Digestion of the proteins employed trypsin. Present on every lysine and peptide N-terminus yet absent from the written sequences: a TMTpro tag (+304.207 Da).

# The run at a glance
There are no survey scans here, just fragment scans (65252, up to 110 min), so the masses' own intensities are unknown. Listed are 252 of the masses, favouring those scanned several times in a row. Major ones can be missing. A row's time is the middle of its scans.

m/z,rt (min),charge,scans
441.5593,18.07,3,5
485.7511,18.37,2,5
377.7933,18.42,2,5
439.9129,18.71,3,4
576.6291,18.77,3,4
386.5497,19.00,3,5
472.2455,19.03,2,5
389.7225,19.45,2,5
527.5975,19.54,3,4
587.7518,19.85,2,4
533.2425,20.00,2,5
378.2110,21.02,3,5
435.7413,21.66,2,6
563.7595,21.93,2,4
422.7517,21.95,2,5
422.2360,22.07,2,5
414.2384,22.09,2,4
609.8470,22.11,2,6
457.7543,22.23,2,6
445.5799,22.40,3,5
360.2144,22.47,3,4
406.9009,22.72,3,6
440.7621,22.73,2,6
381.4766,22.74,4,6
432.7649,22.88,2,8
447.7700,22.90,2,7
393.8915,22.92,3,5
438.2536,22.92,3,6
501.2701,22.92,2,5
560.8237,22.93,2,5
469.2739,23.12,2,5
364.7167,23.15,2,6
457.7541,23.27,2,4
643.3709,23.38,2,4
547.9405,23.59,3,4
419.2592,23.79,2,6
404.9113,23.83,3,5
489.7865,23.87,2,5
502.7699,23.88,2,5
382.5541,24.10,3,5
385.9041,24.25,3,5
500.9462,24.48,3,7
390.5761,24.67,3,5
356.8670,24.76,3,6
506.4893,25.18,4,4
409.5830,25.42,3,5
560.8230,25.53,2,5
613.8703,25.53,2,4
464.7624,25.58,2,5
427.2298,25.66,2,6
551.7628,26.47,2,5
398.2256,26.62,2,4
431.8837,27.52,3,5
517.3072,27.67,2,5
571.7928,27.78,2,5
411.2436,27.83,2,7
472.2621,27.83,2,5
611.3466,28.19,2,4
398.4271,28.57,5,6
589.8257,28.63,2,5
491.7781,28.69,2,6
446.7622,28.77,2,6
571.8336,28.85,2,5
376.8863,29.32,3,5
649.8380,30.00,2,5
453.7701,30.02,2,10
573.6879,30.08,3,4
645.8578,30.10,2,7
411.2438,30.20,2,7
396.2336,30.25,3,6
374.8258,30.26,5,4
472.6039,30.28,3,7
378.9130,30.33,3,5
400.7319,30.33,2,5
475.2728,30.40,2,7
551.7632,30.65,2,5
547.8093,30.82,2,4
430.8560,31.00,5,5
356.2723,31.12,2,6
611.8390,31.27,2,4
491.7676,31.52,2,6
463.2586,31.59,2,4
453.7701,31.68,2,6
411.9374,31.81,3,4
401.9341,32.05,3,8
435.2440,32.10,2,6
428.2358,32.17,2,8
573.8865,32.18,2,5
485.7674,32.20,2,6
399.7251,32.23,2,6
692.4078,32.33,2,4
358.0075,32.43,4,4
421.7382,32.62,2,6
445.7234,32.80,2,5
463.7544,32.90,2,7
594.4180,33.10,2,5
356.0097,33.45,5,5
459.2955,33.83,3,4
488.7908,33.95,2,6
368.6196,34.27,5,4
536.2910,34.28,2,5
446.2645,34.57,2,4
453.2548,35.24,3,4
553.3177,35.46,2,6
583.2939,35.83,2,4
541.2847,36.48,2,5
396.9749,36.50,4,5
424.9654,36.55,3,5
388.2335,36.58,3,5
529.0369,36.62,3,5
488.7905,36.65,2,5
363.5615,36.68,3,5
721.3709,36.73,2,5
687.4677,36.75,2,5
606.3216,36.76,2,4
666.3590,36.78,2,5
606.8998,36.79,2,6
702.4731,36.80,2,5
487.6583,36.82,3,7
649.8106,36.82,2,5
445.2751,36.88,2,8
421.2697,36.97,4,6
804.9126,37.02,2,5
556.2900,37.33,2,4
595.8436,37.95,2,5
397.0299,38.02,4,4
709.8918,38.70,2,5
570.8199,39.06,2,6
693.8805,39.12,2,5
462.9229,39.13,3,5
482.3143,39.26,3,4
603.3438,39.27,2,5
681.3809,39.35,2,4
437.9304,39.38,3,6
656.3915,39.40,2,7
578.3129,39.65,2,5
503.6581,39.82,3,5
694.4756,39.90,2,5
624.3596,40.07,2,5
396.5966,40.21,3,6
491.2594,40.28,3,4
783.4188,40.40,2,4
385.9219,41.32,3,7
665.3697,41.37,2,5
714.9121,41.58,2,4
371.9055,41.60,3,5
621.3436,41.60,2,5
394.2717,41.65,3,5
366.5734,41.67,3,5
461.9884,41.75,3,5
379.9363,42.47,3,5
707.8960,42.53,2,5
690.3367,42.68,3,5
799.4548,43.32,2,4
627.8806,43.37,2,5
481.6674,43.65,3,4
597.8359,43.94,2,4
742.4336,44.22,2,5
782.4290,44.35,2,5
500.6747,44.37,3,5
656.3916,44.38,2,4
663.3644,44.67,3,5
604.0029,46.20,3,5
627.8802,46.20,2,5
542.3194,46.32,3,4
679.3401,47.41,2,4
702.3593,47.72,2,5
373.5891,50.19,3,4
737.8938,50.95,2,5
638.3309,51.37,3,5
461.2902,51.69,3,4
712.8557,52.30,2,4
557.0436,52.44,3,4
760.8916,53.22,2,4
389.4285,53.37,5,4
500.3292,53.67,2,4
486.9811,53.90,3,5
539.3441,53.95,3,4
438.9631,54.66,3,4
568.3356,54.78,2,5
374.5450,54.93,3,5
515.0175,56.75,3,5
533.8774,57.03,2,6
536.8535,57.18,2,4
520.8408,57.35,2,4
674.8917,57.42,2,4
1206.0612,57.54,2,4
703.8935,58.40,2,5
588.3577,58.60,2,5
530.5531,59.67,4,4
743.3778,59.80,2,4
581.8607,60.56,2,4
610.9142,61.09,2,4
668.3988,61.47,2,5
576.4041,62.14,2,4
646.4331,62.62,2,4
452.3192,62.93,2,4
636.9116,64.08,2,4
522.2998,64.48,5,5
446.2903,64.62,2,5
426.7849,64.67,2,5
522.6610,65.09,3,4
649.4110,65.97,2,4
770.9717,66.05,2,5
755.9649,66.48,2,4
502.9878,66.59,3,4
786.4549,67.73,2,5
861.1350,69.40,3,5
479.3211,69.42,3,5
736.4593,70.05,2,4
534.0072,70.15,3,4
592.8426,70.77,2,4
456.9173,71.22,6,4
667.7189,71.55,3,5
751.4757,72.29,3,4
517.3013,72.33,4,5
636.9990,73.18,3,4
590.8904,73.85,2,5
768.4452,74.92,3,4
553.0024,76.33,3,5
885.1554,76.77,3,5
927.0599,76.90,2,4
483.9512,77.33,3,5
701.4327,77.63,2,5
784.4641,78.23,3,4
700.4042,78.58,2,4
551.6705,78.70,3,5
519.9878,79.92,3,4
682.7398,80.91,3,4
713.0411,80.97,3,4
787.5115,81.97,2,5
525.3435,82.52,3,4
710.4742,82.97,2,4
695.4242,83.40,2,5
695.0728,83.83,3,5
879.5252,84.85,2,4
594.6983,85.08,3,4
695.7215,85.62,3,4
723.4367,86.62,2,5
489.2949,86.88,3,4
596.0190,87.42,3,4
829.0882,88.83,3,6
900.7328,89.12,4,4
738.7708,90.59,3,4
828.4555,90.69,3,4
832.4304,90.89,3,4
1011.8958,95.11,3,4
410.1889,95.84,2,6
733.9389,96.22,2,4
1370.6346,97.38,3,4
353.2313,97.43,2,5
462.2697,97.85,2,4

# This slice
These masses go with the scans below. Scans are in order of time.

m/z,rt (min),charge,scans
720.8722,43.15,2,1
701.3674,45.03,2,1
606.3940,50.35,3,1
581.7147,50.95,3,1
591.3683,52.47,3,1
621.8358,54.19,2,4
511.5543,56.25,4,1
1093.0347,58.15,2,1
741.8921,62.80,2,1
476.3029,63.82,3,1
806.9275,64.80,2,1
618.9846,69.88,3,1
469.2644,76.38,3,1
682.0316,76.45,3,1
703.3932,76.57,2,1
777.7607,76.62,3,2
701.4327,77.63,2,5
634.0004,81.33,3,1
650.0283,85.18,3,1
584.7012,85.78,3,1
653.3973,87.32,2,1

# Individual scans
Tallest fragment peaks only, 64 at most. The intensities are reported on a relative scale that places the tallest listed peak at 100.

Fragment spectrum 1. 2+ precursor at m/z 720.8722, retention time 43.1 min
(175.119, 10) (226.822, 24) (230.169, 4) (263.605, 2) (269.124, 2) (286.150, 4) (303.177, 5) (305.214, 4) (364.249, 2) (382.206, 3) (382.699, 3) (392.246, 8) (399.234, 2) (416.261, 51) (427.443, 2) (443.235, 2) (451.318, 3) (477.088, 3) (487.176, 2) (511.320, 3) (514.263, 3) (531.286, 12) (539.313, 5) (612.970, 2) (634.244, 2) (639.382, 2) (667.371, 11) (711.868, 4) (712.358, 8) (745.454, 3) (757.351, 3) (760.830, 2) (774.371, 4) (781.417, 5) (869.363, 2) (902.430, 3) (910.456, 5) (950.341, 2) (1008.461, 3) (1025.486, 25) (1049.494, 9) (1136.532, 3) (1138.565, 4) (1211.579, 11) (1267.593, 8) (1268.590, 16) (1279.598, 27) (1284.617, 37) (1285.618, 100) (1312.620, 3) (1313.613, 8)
Fragment matches: [(175.119, "y1"), (303.177, "y2"), (416.261, "y3"), (531.286, "y4"), (774.371, "y6"), (902.430, "y7"), (1049.494, "y8"), (392.246, "b1"), (539.313, "b2"), (667.371, "b3"), (781.417, "b4"), (910.456, "b5"), (1025.486, "b6"), (1138.565, "b7"), (286.150, "y2-17"), (399.234, "y3-17"), (514.263, "y4-17"), (757.351, "y6-17"), (1008.461, "b6-17"), (364.249, "a1"), (511.320, "a2"), (639.382, "a3"), (711.868, "precursor-18^2+"), (712.358, "precursor-17^2+"), (487.176, "int. QNED"), (305.214, "intact tag")]
Putative peptide: SFQNEDLQR (0.99)

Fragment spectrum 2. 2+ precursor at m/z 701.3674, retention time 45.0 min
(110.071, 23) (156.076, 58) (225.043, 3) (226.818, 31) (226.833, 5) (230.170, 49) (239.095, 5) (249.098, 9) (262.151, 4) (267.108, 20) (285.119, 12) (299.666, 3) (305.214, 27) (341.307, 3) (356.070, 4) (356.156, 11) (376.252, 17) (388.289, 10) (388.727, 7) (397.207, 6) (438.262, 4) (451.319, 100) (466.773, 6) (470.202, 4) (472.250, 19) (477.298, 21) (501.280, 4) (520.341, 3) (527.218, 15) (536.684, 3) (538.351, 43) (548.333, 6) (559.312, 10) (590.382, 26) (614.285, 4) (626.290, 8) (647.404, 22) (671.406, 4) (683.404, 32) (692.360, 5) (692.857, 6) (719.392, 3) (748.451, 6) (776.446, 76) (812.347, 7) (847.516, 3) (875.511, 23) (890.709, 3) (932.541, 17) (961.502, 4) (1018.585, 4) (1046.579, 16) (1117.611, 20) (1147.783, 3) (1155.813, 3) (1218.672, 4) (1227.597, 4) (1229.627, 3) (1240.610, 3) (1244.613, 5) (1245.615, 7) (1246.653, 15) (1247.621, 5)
Fragment matches: [(156.076, "y1"), (285.119, "y2"), (356.156, "y3"), (470.202, "y4"), (527.218, "y5"), (626.290, "y6"), (812.347, "y8"), (376.252, "b1"), (477.298, "b2"), (590.382, "b3"), (647.404, "b4"), (776.446, "b5"), (875.511, "b6"), (932.541, "b7"), (1046.579, "b8"), (1117.611, "b9"), (1246.653, "b10"), (267.108, "y2-18"), (1229.627, "b10-17"), (748.451, "a5"), (847.516, "a6"), (1018.585, "a8"), (692.360, "precursor-18^2+"), (692.857, "precursor-17^2+"), (110.071, "immonium H"), (305.214, "intact tag")]
Putative peptide: ATLGEVGNAEH (0.99)

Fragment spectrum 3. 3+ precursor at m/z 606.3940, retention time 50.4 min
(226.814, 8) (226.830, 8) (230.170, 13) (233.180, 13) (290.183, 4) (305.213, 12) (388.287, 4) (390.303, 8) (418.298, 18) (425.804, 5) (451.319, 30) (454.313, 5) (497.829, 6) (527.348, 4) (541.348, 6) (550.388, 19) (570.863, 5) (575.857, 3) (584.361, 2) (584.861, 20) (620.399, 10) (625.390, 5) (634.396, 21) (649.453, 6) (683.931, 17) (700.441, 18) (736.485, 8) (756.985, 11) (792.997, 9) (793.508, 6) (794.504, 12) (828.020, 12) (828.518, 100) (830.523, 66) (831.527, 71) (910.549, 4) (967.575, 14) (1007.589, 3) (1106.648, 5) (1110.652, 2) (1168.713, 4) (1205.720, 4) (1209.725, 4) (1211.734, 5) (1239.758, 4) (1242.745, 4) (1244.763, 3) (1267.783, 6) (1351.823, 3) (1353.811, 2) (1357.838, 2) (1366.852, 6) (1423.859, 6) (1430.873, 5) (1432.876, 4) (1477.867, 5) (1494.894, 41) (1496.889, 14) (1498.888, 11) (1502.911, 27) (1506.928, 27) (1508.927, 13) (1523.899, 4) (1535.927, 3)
Fragment matches: [(451.319, "y1"), (550.388, "y2"), (649.453, "y3"), (736.485, "y4"), (910.549, "y6"), (967.575, "y7"), (700.441, "y8^2+"), (418.298, "b1"), (425.804, "b2^2+"), (454.313, "b3^2+"), (497.829, "b4^2+"), (541.348, "b5^2+"), (1168.713, "b6"), (584.861, "b6^2+"), (1267.783, "b7"), (634.396, "b7^2+"), (1366.852, "b8"), (683.931, "b8^2+"), (575.857, "b6-18^2+"), (625.390, "b7-18^2+"), (390.303, "a1"), (305.213, "intact tag")]
Putative peptide: IKGSSSVVK (0.99)

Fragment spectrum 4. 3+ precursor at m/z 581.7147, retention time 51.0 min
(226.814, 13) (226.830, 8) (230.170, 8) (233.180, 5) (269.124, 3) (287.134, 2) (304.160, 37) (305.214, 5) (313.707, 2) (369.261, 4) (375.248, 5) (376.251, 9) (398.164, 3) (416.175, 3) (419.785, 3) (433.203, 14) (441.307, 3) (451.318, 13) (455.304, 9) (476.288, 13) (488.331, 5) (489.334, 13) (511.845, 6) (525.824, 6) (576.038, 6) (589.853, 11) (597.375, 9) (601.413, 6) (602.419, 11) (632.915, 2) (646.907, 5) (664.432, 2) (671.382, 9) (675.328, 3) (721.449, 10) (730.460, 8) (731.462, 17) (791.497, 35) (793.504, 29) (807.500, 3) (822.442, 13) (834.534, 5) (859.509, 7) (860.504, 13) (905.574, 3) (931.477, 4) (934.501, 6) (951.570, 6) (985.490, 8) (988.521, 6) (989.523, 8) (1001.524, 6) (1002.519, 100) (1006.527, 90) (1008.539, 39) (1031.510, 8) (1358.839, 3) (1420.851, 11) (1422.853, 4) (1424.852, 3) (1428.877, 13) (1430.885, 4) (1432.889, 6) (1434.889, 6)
Fragment matches: [(451.318, "y1"), (664.432, "y3"), (721.449, "y4"), (834.534, "y5"), (905.574, "y6"), (369.261, "b1^2+"), (419.785, "b2^2+"), (455.304, "b3^2+"), (511.845, "b4^2+"), (597.375, "b6^2+"), (646.907, "b7^2+"), (576.038, "precursor-17^3+"), (305.214, "intact tag")]
Putative peptide: KTALGNVK (0.90)
Probable co-eluting peptide: ALLEEER [z=2] - y2 304.160, y3 433.203, b2 489.334, b3 602.419, y5 675.328, b4 731.462, b5 860.504

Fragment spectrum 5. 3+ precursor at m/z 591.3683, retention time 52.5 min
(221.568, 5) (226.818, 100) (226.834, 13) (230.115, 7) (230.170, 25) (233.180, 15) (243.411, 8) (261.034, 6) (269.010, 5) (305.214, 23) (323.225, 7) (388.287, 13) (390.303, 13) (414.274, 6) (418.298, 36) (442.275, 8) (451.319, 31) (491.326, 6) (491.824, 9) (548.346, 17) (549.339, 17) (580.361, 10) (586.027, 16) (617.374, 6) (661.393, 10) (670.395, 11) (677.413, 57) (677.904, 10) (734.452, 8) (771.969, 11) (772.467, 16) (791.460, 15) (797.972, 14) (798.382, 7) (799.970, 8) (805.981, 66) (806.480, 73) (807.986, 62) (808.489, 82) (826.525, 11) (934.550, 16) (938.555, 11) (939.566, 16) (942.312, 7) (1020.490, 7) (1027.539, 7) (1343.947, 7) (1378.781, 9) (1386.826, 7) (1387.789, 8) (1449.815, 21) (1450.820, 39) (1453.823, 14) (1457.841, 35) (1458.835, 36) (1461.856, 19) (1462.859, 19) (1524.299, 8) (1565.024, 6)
Fragment matches: [(451.319, "y1"), (580.361, "y2"), (677.413, "y3"), (791.460, "y4"), (677.904, "y6^2+"), (418.298, "b1"), (549.339, "b2"), (491.326, "b3^2+"), (548.346, "b4^2+"), (661.393, "b6^2+"), (390.303, "a1"), (305.214, "intact tag")]
Putative peptide: LMKNPEK (0.99)

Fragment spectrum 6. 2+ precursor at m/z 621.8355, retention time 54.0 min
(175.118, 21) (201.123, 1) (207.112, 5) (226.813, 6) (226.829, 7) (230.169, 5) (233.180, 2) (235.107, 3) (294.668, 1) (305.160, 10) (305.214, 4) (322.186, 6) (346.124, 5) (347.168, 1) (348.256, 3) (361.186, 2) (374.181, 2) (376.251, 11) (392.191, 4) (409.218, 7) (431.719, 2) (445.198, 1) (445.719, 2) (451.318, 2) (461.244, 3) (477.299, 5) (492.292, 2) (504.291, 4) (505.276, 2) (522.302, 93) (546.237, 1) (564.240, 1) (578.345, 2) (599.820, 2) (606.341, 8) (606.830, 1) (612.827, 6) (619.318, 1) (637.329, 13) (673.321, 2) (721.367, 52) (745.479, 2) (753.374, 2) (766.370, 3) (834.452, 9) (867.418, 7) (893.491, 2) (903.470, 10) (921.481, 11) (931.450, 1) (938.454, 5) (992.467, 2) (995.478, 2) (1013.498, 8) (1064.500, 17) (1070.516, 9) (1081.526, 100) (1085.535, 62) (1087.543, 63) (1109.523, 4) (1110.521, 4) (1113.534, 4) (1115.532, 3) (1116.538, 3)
Fragment matches: [(175.118, "y1"), (322.186, "y2"), (409.218, "y3"), (522.302, "y4"), (637.329, "y5"), (766.370, "y6"), (867.418, "y7"), (376.251, "b1"), (477.299, "b2"), (606.341, "b3"), (721.367, "b4"), (834.452, "b5"), (921.481, "b6"), (305.160, "y2-17"), (392.191, "y3-17"), (504.291, "y4-18"), (505.276, "y4-17"), (619.318, "y5-18"), (903.470, "b6-18"), (348.256, "a1"), (578.345, "a3"), (893.491, "a6"), (612.827, "precursor-18^2+"), (201.123, "int. LS"), (207.112, "int. SF-28"), (235.107, "int. SF"), (346.124, "int. TED"), (305.214, "intact tag")]
Putative peptide: ATEDLSFR (0.99)

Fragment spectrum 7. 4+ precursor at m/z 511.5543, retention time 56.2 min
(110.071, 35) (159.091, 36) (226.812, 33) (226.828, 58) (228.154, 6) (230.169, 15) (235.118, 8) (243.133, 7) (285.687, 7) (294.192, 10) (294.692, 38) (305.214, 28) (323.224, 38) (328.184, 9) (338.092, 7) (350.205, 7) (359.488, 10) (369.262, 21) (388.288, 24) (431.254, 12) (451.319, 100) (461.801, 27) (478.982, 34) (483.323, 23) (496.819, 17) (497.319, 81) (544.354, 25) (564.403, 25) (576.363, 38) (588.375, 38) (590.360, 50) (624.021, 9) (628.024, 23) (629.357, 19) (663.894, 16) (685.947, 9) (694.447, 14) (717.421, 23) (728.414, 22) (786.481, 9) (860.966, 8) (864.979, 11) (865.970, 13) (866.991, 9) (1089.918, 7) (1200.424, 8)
Fragment matches: [(451.319, "y1"), (588.375, "y2"), (294.692, "y2^2+"), (717.421, "y3"), (369.262, "b1^2+"), (461.801, "b3^2+"), (497.319, "b4^2+"), (590.360, "b5^2+"), (663.894, "b6^2+"), (728.414, "b7^2+"), (350.205, "y3-18^2+"), (110.071, "immonium H"), (159.091, "immonium W"), (305.214, "intact tag")]
Putative peptide: KANAWFEHK (0.99)

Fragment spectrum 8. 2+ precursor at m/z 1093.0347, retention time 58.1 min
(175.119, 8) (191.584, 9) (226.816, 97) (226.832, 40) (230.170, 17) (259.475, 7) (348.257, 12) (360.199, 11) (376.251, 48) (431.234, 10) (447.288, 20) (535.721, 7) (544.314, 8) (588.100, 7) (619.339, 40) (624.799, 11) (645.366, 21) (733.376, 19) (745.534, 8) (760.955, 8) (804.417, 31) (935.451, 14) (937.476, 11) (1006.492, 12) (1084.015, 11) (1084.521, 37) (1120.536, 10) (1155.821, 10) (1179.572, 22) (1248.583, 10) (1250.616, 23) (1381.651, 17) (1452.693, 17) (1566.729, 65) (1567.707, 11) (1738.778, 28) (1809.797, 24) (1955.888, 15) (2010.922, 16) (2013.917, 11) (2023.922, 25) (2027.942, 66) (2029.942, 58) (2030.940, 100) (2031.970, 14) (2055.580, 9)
Fragment matches: [(175.119, "y1"), (360.199, "y3"), (431.234, "y4"), (544.314, "y5"), (645.366, "y6"), (937.476, "y8"), (1179.572, "y10"), (1250.616, "y11"), (1381.651, "y12"), (1452.693, "y13"), (1566.729, "y14"), (1738.778, "y16"), (376.251, "b1"), (447.288, "b2"), (619.339, "b4"), (733.376, "b5"), (804.417, "b6"), (935.451, "b7"), (1006.492, "b8"), (1120.536, "b9"), (1248.583, "b10"), (348.257, "a1"), (1084.521, "precursor-17^2+")]
Putative peptide: AAGDNAMANQYETLANAR (0.99)

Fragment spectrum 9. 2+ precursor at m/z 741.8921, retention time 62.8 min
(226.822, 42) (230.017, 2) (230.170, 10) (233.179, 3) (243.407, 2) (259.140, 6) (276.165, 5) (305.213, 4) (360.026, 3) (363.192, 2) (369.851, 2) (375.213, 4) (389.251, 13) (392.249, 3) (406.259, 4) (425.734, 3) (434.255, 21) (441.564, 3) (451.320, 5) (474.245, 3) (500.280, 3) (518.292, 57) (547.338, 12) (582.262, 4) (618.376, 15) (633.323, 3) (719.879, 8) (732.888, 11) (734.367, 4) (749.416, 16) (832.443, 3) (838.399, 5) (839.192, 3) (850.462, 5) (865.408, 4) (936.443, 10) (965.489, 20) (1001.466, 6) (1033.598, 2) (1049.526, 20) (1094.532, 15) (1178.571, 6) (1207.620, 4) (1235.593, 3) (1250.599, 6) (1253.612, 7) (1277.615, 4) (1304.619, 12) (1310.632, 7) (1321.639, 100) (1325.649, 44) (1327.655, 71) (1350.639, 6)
Fragment matches: [(276.165, "y2"), (389.251, "y3"), (518.292, "y4"), (633.323, "y5"), (734.367, "y6"), (865.408, "y7"), (936.443, "y8"), (1049.526, "y9"), (434.255, "b1"), (547.338, "b2"), (618.376, "b3"), (749.416, "b4"), (850.462, "b5"), (965.489, "b6"), (1094.532, "b7"), (1207.620, "b8"), (259.140, "y2-17"), (500.280, "y4-18"), (406.259, "a1"), (732.888, "precursor-18^2+"), (305.213, "intact tag")]
Putative peptide: ELAMTDELTR (0.99)

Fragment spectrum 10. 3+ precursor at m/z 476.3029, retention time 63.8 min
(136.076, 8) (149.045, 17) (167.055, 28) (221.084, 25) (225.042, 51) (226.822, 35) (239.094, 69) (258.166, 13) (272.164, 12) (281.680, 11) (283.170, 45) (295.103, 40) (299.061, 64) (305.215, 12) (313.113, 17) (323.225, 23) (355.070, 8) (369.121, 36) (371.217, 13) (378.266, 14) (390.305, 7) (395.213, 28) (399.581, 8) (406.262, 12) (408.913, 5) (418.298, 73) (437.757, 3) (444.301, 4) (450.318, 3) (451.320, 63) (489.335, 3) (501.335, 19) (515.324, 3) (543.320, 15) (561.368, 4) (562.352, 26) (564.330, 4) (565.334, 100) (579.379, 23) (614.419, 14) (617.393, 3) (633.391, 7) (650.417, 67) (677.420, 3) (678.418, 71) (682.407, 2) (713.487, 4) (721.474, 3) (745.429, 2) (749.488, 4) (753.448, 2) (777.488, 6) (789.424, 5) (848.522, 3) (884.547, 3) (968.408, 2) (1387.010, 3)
Fragment matches: [(451.320, "y1"), (579.379, "y2"), (650.417, "y3"), (749.488, "y4"), (418.298, "b1"), (565.334, "b2"), (678.418, "b3"), (777.488, "b4"), (848.522, "b5"), (561.368, "y2-18"), (562.352, "y2-17"), (281.680, "y2-17^2+"), (633.391, "y3-17"), (501.335, "b2-64"), (614.419, "b3-64"), (713.487, "b4-64"), (390.305, "a1"), (305.215, "intact tag")]
Putative peptide: IM(+15.99)LVAQK (0.99)

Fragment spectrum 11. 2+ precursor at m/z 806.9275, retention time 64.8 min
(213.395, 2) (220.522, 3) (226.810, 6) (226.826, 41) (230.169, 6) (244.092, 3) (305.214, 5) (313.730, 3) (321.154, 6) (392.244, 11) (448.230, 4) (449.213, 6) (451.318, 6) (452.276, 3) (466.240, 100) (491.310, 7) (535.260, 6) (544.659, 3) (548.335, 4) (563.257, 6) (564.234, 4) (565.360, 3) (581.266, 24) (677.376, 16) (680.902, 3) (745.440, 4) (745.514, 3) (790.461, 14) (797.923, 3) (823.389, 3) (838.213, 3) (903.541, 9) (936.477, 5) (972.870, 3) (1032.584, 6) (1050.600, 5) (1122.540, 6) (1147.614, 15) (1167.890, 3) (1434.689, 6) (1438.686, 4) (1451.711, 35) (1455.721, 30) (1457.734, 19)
Fragment matches: [(466.240, "y3"), (581.266, "y4"), (823.389, "y6"), (936.477, "y7"), (1122.540, "y9"), (392.244, "b1"), (491.310, "b2"), (548.335, "b3"), (677.376, "b4"), (790.461, "b5"), (903.541, "b6"), (1032.584, "b7"), (1147.614, "b8"), (321.154, "y2-17"), (448.230, "y3-18"), (449.213, "y3-17"), (563.257, "y4-18"), (564.234, "y4-17"), (797.923, "precursor-18^2+"), (244.092, "int. N(+0.98)Q"), (305.214, "intact tag")]
Putative peptide: SVGELLEN(+0.98)QYR (0.99)

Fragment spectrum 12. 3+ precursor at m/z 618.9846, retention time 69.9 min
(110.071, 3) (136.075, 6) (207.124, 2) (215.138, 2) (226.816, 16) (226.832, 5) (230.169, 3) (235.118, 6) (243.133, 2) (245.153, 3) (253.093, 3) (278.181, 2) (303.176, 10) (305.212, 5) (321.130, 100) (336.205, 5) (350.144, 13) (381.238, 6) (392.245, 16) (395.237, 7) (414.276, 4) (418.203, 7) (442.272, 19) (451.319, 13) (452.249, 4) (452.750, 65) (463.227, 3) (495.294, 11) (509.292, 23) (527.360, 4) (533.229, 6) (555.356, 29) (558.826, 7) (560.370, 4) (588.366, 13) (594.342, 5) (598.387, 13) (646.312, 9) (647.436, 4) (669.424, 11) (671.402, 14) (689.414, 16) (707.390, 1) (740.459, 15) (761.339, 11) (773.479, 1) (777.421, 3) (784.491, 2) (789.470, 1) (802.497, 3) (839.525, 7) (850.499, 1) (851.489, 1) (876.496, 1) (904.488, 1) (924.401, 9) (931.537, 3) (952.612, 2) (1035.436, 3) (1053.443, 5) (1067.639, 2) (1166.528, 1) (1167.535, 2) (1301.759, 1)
Fragment matches: [(303.176, "y3"), (418.203, "y4"), (533.229, "y5"), (646.312, "y6"), (761.339, "y7"), (924.401, "y8"), (1053.443, "y9"), (1166.528, "y10"), (392.245, "b1"), (588.366, "b3"), (689.414, "b4"), (802.497, "b5"), (931.537, "b6"), (1035.436, "y9-18"), (671.402, "b4-18"), (784.491, "b5-18"), (560.370, "a3"), (136.075, "immonium Y"), (305.212, "intact tag"), (1167.535, "y10 13C")]
Putative peptide: SPVTLEYDLDDAGR (0.99)
Probable co-eluting peptide: HLPHDLVAAFK [z=3] - y1 451.319, b2 555.356, y2 598.387, y3 669.424, y4 740.459, b4 789.470, y5 839.525, b5 904.488, y6 952.612, y7 1067.639

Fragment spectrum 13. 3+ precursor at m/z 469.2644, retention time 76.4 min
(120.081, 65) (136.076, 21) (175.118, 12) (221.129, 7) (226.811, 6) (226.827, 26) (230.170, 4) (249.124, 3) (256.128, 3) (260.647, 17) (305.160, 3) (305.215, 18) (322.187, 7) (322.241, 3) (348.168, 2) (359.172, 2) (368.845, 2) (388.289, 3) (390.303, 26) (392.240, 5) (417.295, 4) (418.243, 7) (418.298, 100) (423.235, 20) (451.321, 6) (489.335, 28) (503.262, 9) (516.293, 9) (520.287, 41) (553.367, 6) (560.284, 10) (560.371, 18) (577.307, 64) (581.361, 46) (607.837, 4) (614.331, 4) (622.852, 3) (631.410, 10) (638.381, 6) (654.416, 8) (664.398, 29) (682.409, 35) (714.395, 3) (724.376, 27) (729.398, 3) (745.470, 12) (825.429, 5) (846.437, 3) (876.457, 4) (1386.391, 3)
Fragment matches: [(175.118, "y1"), (322.187, "y2"), (423.235, "y3"), (520.287, "y4"), (260.647, "y4^2+"), (577.307, "y5"), (724.376, "y6"), (825.429, "y7"), (418.298, "b1"), (581.361, "b2"), (682.409, "b3"), (305.160, "y2-17"), (503.262, "y4-17"), (560.284, "y5-17"), (664.398, "b3-18"), (390.303, "a1"), (553.367, "a2"), (654.416, "a3"), (221.129, "int. TF-28"), (249.124, "int. TF"), (256.128, "int. GPT"), (120.081, "immonium F"), (136.076, "immonium Y"), (305.215, "intact tag")]
Putative peptide: IYTFGPTFR (0.99)

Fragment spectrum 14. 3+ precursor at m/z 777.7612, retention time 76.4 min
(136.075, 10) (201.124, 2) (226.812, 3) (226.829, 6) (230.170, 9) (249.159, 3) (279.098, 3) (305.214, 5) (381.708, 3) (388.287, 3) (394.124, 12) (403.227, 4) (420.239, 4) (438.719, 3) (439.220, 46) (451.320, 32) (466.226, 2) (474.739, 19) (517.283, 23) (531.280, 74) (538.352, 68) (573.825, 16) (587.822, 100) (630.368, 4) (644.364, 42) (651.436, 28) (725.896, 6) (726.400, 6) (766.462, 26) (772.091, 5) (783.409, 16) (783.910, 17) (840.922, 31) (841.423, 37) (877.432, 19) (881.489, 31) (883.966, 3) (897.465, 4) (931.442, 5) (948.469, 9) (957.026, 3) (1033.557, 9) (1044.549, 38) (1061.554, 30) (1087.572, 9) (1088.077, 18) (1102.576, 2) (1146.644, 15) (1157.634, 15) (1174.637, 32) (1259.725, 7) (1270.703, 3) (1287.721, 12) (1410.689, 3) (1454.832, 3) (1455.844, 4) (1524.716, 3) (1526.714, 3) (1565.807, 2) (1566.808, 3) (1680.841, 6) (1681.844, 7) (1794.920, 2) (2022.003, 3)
Fragment matches: [(451.320, "y1"), (538.352, "y2"), (651.436, "y3"), (766.462, "y4"), (881.489, "y5"), (1044.549, "y6"), (1157.634, "y7"), (1454.832, "y10"), (420.239, "b1"), (381.708, "b4^2+"), (877.432, "b5"), (439.220, "b5^2+"), (948.469, "b6"), (474.739, "b6^2+"), (1061.554, "b7"), (531.280, "b7^2+"), (1174.637, "b8"), (587.822, "b8^2+"), (1287.721, "b9"), (644.364, "b9^2+"), (725.896, "b10^2+"), (1565.807, "b11"), (783.409, "b11^2+"), (1680.841, "b12"), (840.922, "b12^2+"), (897.465, "b13^2+"), (931.442, "b6-17"), (466.226, "b6-17^2+"), (1033.557, "a7"), (1146.644, "a8"), (1259.725, "a9"), (772.091, "precursor-17^3+"), (201.124, "int. LS"), (279.098, "int. YD"), (394.124, "int. YDD"), (136.075, "immonium Y"), (305.214, "intact tag"), (726.400, "b10^2+ 13C"), (783.910, "b11^2+ 13C"), (841.423, "b12^2+ 13C"), (1455.844, "y10 13C"), (1566.808, "b11 13C"), (1681.844, "b12 13C")]
Putative peptide: DRGEDALIIYDDLSK (0.99)

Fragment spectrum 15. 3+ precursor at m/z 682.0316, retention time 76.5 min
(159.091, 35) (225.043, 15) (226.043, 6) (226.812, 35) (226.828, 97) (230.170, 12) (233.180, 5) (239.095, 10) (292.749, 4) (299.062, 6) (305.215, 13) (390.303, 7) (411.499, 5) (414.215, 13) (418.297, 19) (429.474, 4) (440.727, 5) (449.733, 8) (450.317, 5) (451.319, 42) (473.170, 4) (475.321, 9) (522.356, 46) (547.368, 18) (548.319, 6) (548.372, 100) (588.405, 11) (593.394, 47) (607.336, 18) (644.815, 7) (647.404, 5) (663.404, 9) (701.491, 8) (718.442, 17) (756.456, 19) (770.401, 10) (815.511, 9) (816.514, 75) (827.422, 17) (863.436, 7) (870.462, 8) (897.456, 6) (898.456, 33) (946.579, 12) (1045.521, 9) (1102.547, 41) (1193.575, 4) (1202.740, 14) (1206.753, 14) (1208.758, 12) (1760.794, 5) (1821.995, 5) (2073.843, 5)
Fragment matches: [(451.319, "y1"), (522.356, "y2"), (593.394, "y3"), (756.456, "y4"), (607.336, "b3"), (770.401, "b4"), (827.422, "b5"), (898.456, "b6"), (1045.521, "b7"), (1102.547, "b8"), (870.462, "a6"), (159.091, "immonium W"), (305.215, "intact tag")]
Putative peptide: TSNYGAFGWYAAK (0.99)

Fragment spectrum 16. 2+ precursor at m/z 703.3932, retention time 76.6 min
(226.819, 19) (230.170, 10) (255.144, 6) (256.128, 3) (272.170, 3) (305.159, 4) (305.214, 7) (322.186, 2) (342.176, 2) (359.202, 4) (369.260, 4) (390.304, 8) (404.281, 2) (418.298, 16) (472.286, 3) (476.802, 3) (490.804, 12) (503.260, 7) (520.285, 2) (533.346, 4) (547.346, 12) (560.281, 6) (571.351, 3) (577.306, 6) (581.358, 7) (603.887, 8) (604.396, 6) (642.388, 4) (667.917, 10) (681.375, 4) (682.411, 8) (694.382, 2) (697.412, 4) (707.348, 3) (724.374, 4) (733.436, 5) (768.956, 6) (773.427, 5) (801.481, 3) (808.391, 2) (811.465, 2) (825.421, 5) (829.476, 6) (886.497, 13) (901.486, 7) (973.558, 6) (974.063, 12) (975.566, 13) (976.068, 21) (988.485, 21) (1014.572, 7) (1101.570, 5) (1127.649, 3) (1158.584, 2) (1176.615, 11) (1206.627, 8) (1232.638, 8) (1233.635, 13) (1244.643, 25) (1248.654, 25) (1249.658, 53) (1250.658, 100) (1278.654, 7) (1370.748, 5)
Same neutral mass as scan 13, in a different charge state and at about the same time. Recurring here: scan 13's b1, b2, b3, y2, y4, y5, y6 and y7.
Fragment matches: [(322.186, "y2"), (520.285, "y4"), (577.306, "y5"), (724.374, "y6"), (825.421, "y7"), (988.485, "y8"), (418.298, "b1"), (581.358, "b2"), (682.411, "b3"), (829.476, "b4"), (886.497, "b5"), (305.159, "y2-17"), (503.260, "y4-17"), (560.281, "y5-17"), (707.348, "y6-17"), (808.391, "y7-17"), (811.465, "b4-18"), (390.304, "a1"), (801.481, "a4"), (694.382, "precursor-18^2+"), (256.128, "int. GPT"), (305.214, "intact tag")]
Putative peptide: IYTFGPTFR (0.99)

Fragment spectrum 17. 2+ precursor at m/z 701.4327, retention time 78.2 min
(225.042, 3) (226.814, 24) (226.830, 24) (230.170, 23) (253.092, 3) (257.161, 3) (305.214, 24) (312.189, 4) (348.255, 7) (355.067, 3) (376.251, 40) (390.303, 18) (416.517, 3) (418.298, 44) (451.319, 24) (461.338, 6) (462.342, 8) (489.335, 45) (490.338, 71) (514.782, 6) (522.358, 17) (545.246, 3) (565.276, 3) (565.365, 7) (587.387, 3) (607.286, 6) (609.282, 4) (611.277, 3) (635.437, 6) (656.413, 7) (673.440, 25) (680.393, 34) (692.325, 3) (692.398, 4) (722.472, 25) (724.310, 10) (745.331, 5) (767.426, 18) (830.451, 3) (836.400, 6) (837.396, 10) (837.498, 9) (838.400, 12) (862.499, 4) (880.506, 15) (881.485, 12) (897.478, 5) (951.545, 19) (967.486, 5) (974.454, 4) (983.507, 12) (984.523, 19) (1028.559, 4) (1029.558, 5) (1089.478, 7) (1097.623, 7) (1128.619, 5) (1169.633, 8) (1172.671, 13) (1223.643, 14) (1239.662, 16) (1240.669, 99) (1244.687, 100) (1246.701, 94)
Fragment matches: [(451.319, "y1"), (522.358, "y2"), (635.437, "y3"), (722.472, "y4"), (837.498, "y5"), (418.298, "b1"), (565.365, "b2"), (680.393, "b3"), (767.426, "b4"), (880.506, "b5"), (951.545, "b6"), (862.499, "b5-18"), (390.303, "a1"), (305.214, "intact tag")]
Putative peptide: LFDSLAK (0.99)

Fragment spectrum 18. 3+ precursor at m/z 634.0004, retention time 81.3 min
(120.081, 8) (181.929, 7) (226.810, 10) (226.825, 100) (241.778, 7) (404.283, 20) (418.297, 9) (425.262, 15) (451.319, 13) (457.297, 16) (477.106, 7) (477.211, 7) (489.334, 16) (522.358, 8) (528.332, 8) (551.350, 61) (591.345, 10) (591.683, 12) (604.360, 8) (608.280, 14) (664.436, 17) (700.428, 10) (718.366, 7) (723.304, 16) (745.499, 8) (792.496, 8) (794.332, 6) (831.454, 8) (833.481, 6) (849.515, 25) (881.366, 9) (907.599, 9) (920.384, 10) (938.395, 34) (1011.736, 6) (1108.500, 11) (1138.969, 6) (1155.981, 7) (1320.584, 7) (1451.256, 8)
Fragment matches: [(608.280, "y4"), (723.304, "y5"), (794.332, "y6"), (881.366, "y7"), (938.395, "y8"), (1108.500, "y10"), (404.283, "b1"), (551.350, "b2"), (664.436, "b3"), (792.496, "b4"), (849.515, "b5"), (477.211, "y3-17"), (920.384, "y8-18"), (120.081, "immonium F")]
Putative peptide: VFLQGLGSADNW(+31.99)TR (0.85)

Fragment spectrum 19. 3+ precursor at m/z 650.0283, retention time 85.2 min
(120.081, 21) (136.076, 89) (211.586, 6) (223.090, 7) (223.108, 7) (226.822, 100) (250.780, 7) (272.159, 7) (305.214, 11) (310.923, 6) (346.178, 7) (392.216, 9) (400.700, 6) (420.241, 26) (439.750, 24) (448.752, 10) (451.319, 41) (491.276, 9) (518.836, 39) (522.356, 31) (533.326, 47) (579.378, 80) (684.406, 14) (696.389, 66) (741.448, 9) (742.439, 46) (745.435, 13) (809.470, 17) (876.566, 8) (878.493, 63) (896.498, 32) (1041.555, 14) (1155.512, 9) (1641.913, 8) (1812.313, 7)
Fragment matches: [(451.319, "y1"), (522.356, "y2"), (579.378, "y3"), (742.439, "y4"), (420.241, "b1"), (533.326, "b2"), (696.389, "b3"), (809.470, "b4"), (896.498, "b5"), (878.493, "b5-18"), (1041.555, "b6-18"), (120.081, "immonium F"), (136.076, "immonium Y"), (305.214, "intact tag")]
Putative peptide: DIYLSYFYGAK (0.99)

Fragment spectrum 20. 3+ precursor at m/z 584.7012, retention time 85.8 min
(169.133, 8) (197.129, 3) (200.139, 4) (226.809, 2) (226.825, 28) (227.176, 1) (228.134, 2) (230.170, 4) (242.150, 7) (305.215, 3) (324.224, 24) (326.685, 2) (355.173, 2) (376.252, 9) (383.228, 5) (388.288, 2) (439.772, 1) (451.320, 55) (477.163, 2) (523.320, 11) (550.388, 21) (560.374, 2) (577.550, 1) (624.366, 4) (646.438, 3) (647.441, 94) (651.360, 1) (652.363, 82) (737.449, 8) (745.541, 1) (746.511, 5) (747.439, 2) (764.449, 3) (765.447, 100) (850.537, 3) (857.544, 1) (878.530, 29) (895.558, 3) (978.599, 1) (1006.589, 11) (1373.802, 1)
Fragment matches: [(451.320, "y1"), (550.388, "y2"), (647.441, "y3"), (324.224, "y3^2+"), (746.511, "y4"), (376.252, "b1"), (523.320, "b2"), (652.363, "b3"), (765.447, "b4"), (878.530, "b5"), (1006.589, "b6"), (857.544, "y5-17"), (747.439, "b4-18"), (624.366, "a3"), (737.449, "a4"), (850.537, "a5"), (978.599, "a6"), (169.133, "int. VP-28"), (197.129, "int. VP"), (200.139, "int. QV-28"), (227.176, "int. LI"), (228.134, "int. QV"), (242.150, "int. IQ"), (305.215, "intact tag")]
Putative peptide: AFELIQVPVK (0.99)

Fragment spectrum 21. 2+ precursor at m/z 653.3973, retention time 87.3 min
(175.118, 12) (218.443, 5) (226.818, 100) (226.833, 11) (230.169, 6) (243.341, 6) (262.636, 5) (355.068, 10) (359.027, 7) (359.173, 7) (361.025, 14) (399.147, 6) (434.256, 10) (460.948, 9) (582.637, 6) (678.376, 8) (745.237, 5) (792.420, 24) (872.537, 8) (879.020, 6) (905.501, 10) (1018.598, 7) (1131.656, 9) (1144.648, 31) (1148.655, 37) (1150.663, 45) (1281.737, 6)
Fragment matches: [(175.118, "y1"), (872.537, "y7"), (434.256, "b1"), (678.376, "b3"), (792.420, "b4"), (905.501, "b5"), (1018.598, "b6"), (1131.656, "b7"), (359.173, "int. LMN")]
Putative peptide: ELMNLILR (0.99)

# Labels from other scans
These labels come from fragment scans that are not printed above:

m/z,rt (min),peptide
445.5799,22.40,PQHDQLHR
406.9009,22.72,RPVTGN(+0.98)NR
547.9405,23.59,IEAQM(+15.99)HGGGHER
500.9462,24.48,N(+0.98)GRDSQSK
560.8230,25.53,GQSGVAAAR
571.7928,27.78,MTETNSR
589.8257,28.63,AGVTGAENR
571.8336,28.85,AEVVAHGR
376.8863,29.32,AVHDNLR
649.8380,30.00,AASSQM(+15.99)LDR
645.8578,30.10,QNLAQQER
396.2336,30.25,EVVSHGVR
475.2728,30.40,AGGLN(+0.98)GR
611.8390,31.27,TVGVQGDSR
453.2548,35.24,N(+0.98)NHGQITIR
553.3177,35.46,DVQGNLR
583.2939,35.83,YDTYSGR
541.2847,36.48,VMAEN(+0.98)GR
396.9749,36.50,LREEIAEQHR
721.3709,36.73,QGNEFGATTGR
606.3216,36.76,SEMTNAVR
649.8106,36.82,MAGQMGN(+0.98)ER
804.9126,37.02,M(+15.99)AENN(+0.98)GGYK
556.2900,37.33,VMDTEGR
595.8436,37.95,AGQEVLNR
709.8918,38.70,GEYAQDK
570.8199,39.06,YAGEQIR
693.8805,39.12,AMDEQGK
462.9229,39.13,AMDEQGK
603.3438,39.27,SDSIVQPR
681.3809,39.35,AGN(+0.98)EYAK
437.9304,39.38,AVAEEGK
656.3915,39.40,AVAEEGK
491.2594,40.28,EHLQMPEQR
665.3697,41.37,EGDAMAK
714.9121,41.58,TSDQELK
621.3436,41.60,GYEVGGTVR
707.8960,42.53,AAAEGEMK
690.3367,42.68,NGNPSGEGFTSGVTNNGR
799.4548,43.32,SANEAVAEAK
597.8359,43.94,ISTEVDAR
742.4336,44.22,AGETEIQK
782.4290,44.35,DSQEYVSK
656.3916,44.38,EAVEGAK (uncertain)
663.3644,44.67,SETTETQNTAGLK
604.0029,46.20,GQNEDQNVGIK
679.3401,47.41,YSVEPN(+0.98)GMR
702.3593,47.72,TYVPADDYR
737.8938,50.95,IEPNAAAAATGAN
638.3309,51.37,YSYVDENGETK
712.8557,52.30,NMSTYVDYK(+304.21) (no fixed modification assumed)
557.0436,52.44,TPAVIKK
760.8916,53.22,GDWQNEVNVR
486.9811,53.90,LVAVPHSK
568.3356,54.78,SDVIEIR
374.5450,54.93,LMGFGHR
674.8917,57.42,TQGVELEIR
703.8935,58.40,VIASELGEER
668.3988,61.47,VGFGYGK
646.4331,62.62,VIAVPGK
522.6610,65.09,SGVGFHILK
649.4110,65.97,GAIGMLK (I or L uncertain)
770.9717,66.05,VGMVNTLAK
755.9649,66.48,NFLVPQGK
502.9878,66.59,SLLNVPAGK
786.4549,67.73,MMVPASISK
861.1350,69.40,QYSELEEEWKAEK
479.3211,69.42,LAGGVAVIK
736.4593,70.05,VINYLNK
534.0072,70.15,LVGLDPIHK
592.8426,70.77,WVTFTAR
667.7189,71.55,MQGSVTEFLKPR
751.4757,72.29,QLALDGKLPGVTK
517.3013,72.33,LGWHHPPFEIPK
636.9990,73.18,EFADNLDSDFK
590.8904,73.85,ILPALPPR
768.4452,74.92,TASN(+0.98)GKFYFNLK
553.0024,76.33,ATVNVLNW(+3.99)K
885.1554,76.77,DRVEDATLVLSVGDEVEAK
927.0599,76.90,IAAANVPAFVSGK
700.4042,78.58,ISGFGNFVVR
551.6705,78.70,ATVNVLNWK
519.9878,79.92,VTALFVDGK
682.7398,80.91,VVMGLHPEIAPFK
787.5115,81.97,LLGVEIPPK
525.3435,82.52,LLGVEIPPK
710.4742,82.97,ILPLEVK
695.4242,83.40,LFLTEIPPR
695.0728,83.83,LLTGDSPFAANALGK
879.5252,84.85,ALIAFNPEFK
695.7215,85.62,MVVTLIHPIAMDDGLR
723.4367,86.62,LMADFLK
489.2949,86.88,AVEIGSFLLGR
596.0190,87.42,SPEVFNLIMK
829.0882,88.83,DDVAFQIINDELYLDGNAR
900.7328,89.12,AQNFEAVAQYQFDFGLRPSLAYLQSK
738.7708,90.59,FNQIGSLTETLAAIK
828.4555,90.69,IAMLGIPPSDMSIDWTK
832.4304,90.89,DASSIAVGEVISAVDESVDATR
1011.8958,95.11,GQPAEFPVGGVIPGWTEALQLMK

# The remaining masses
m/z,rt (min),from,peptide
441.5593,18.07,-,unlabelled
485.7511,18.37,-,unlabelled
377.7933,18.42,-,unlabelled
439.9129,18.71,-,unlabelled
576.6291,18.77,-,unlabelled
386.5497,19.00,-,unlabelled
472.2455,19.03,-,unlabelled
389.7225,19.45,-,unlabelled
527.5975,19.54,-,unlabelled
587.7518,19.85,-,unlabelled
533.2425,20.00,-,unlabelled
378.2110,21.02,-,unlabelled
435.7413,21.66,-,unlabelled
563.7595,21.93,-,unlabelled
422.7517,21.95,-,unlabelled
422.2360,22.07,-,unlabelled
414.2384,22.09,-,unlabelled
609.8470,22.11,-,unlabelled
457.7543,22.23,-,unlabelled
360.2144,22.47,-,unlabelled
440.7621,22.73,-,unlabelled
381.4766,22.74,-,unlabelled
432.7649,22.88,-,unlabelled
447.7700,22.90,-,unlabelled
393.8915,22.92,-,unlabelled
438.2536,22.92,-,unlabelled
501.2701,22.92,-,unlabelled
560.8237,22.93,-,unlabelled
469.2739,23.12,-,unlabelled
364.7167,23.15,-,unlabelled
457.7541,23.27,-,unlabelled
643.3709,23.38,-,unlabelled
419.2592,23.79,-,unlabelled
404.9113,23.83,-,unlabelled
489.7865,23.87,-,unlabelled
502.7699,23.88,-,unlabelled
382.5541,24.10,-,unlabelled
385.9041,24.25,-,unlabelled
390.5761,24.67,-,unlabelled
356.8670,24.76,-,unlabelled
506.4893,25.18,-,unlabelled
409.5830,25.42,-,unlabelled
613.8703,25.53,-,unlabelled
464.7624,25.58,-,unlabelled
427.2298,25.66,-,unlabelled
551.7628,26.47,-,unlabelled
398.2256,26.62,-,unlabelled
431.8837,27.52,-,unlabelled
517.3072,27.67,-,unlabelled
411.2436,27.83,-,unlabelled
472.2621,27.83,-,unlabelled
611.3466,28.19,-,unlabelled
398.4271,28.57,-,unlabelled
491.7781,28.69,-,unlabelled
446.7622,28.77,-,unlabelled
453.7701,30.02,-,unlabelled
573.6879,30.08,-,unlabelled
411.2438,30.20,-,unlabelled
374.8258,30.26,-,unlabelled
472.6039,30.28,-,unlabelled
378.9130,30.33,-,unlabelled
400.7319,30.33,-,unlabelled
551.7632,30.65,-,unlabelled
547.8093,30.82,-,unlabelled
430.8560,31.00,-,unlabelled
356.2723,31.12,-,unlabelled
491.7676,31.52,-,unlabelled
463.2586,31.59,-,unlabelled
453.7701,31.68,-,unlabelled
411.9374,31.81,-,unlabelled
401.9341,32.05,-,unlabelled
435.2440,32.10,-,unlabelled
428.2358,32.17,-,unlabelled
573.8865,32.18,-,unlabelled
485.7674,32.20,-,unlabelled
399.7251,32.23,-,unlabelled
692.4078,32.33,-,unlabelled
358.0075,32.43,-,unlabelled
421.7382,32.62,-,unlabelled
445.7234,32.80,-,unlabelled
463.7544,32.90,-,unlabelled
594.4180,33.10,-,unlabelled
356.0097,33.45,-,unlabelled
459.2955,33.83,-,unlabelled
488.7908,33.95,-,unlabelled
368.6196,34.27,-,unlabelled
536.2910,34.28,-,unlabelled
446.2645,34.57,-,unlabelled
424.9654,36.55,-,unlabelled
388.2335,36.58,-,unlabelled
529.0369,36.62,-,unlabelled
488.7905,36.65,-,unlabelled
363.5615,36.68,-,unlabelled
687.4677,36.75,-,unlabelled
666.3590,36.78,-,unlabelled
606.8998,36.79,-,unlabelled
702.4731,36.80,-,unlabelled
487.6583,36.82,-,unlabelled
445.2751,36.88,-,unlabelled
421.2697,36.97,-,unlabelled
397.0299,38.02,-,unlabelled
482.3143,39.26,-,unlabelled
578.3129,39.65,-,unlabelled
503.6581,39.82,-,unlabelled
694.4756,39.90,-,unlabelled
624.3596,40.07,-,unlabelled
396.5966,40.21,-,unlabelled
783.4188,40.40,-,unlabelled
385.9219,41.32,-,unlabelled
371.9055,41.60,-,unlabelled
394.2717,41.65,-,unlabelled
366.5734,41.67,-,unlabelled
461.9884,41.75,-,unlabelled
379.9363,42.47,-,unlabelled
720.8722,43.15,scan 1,SFQNEDLQR
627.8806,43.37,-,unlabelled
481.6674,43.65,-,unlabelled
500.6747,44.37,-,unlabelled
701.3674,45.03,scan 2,ATLGEVGNAEH
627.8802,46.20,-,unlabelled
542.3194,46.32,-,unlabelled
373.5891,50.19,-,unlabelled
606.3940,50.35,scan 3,IKGSSSVVK
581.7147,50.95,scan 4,KTALGNVK
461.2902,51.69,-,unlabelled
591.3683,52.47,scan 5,LMKNPEK
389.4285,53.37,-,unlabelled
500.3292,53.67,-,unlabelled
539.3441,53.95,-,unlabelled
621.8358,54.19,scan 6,ATEDLSFR
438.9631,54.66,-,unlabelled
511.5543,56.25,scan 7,KANAWFEHK
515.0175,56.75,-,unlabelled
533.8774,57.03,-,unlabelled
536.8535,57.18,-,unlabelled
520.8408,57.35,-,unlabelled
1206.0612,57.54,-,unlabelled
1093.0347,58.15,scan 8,AAGDNAMANQYETLANAR
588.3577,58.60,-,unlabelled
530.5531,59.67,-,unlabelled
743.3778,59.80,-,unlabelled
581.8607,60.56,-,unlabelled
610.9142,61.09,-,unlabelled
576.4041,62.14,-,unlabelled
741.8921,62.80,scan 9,ELAMTDELTR
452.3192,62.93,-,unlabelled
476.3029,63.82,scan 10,IM(+15.99)LVAQK
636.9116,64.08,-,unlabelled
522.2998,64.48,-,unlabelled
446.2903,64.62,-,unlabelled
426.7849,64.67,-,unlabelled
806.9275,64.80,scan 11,SVGELLEN(+0.98)QYR
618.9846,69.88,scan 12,SPVTLEYDLDDAGR
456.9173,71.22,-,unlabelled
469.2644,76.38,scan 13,IYTFGPTFR
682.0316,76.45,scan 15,TSNYGAFGWYAAK
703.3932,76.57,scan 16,IYTFGPTFR
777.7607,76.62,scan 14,DRGEDALIIYDDLSK
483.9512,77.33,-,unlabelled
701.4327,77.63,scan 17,LFDSLAK
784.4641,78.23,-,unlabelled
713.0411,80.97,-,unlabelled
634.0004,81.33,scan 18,VFLQGLGSADNW(+31.99)TR
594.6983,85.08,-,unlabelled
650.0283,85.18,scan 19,DIYLSYFYGAK
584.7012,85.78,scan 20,AFELIQVPVK
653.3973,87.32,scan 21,ELMNLILR
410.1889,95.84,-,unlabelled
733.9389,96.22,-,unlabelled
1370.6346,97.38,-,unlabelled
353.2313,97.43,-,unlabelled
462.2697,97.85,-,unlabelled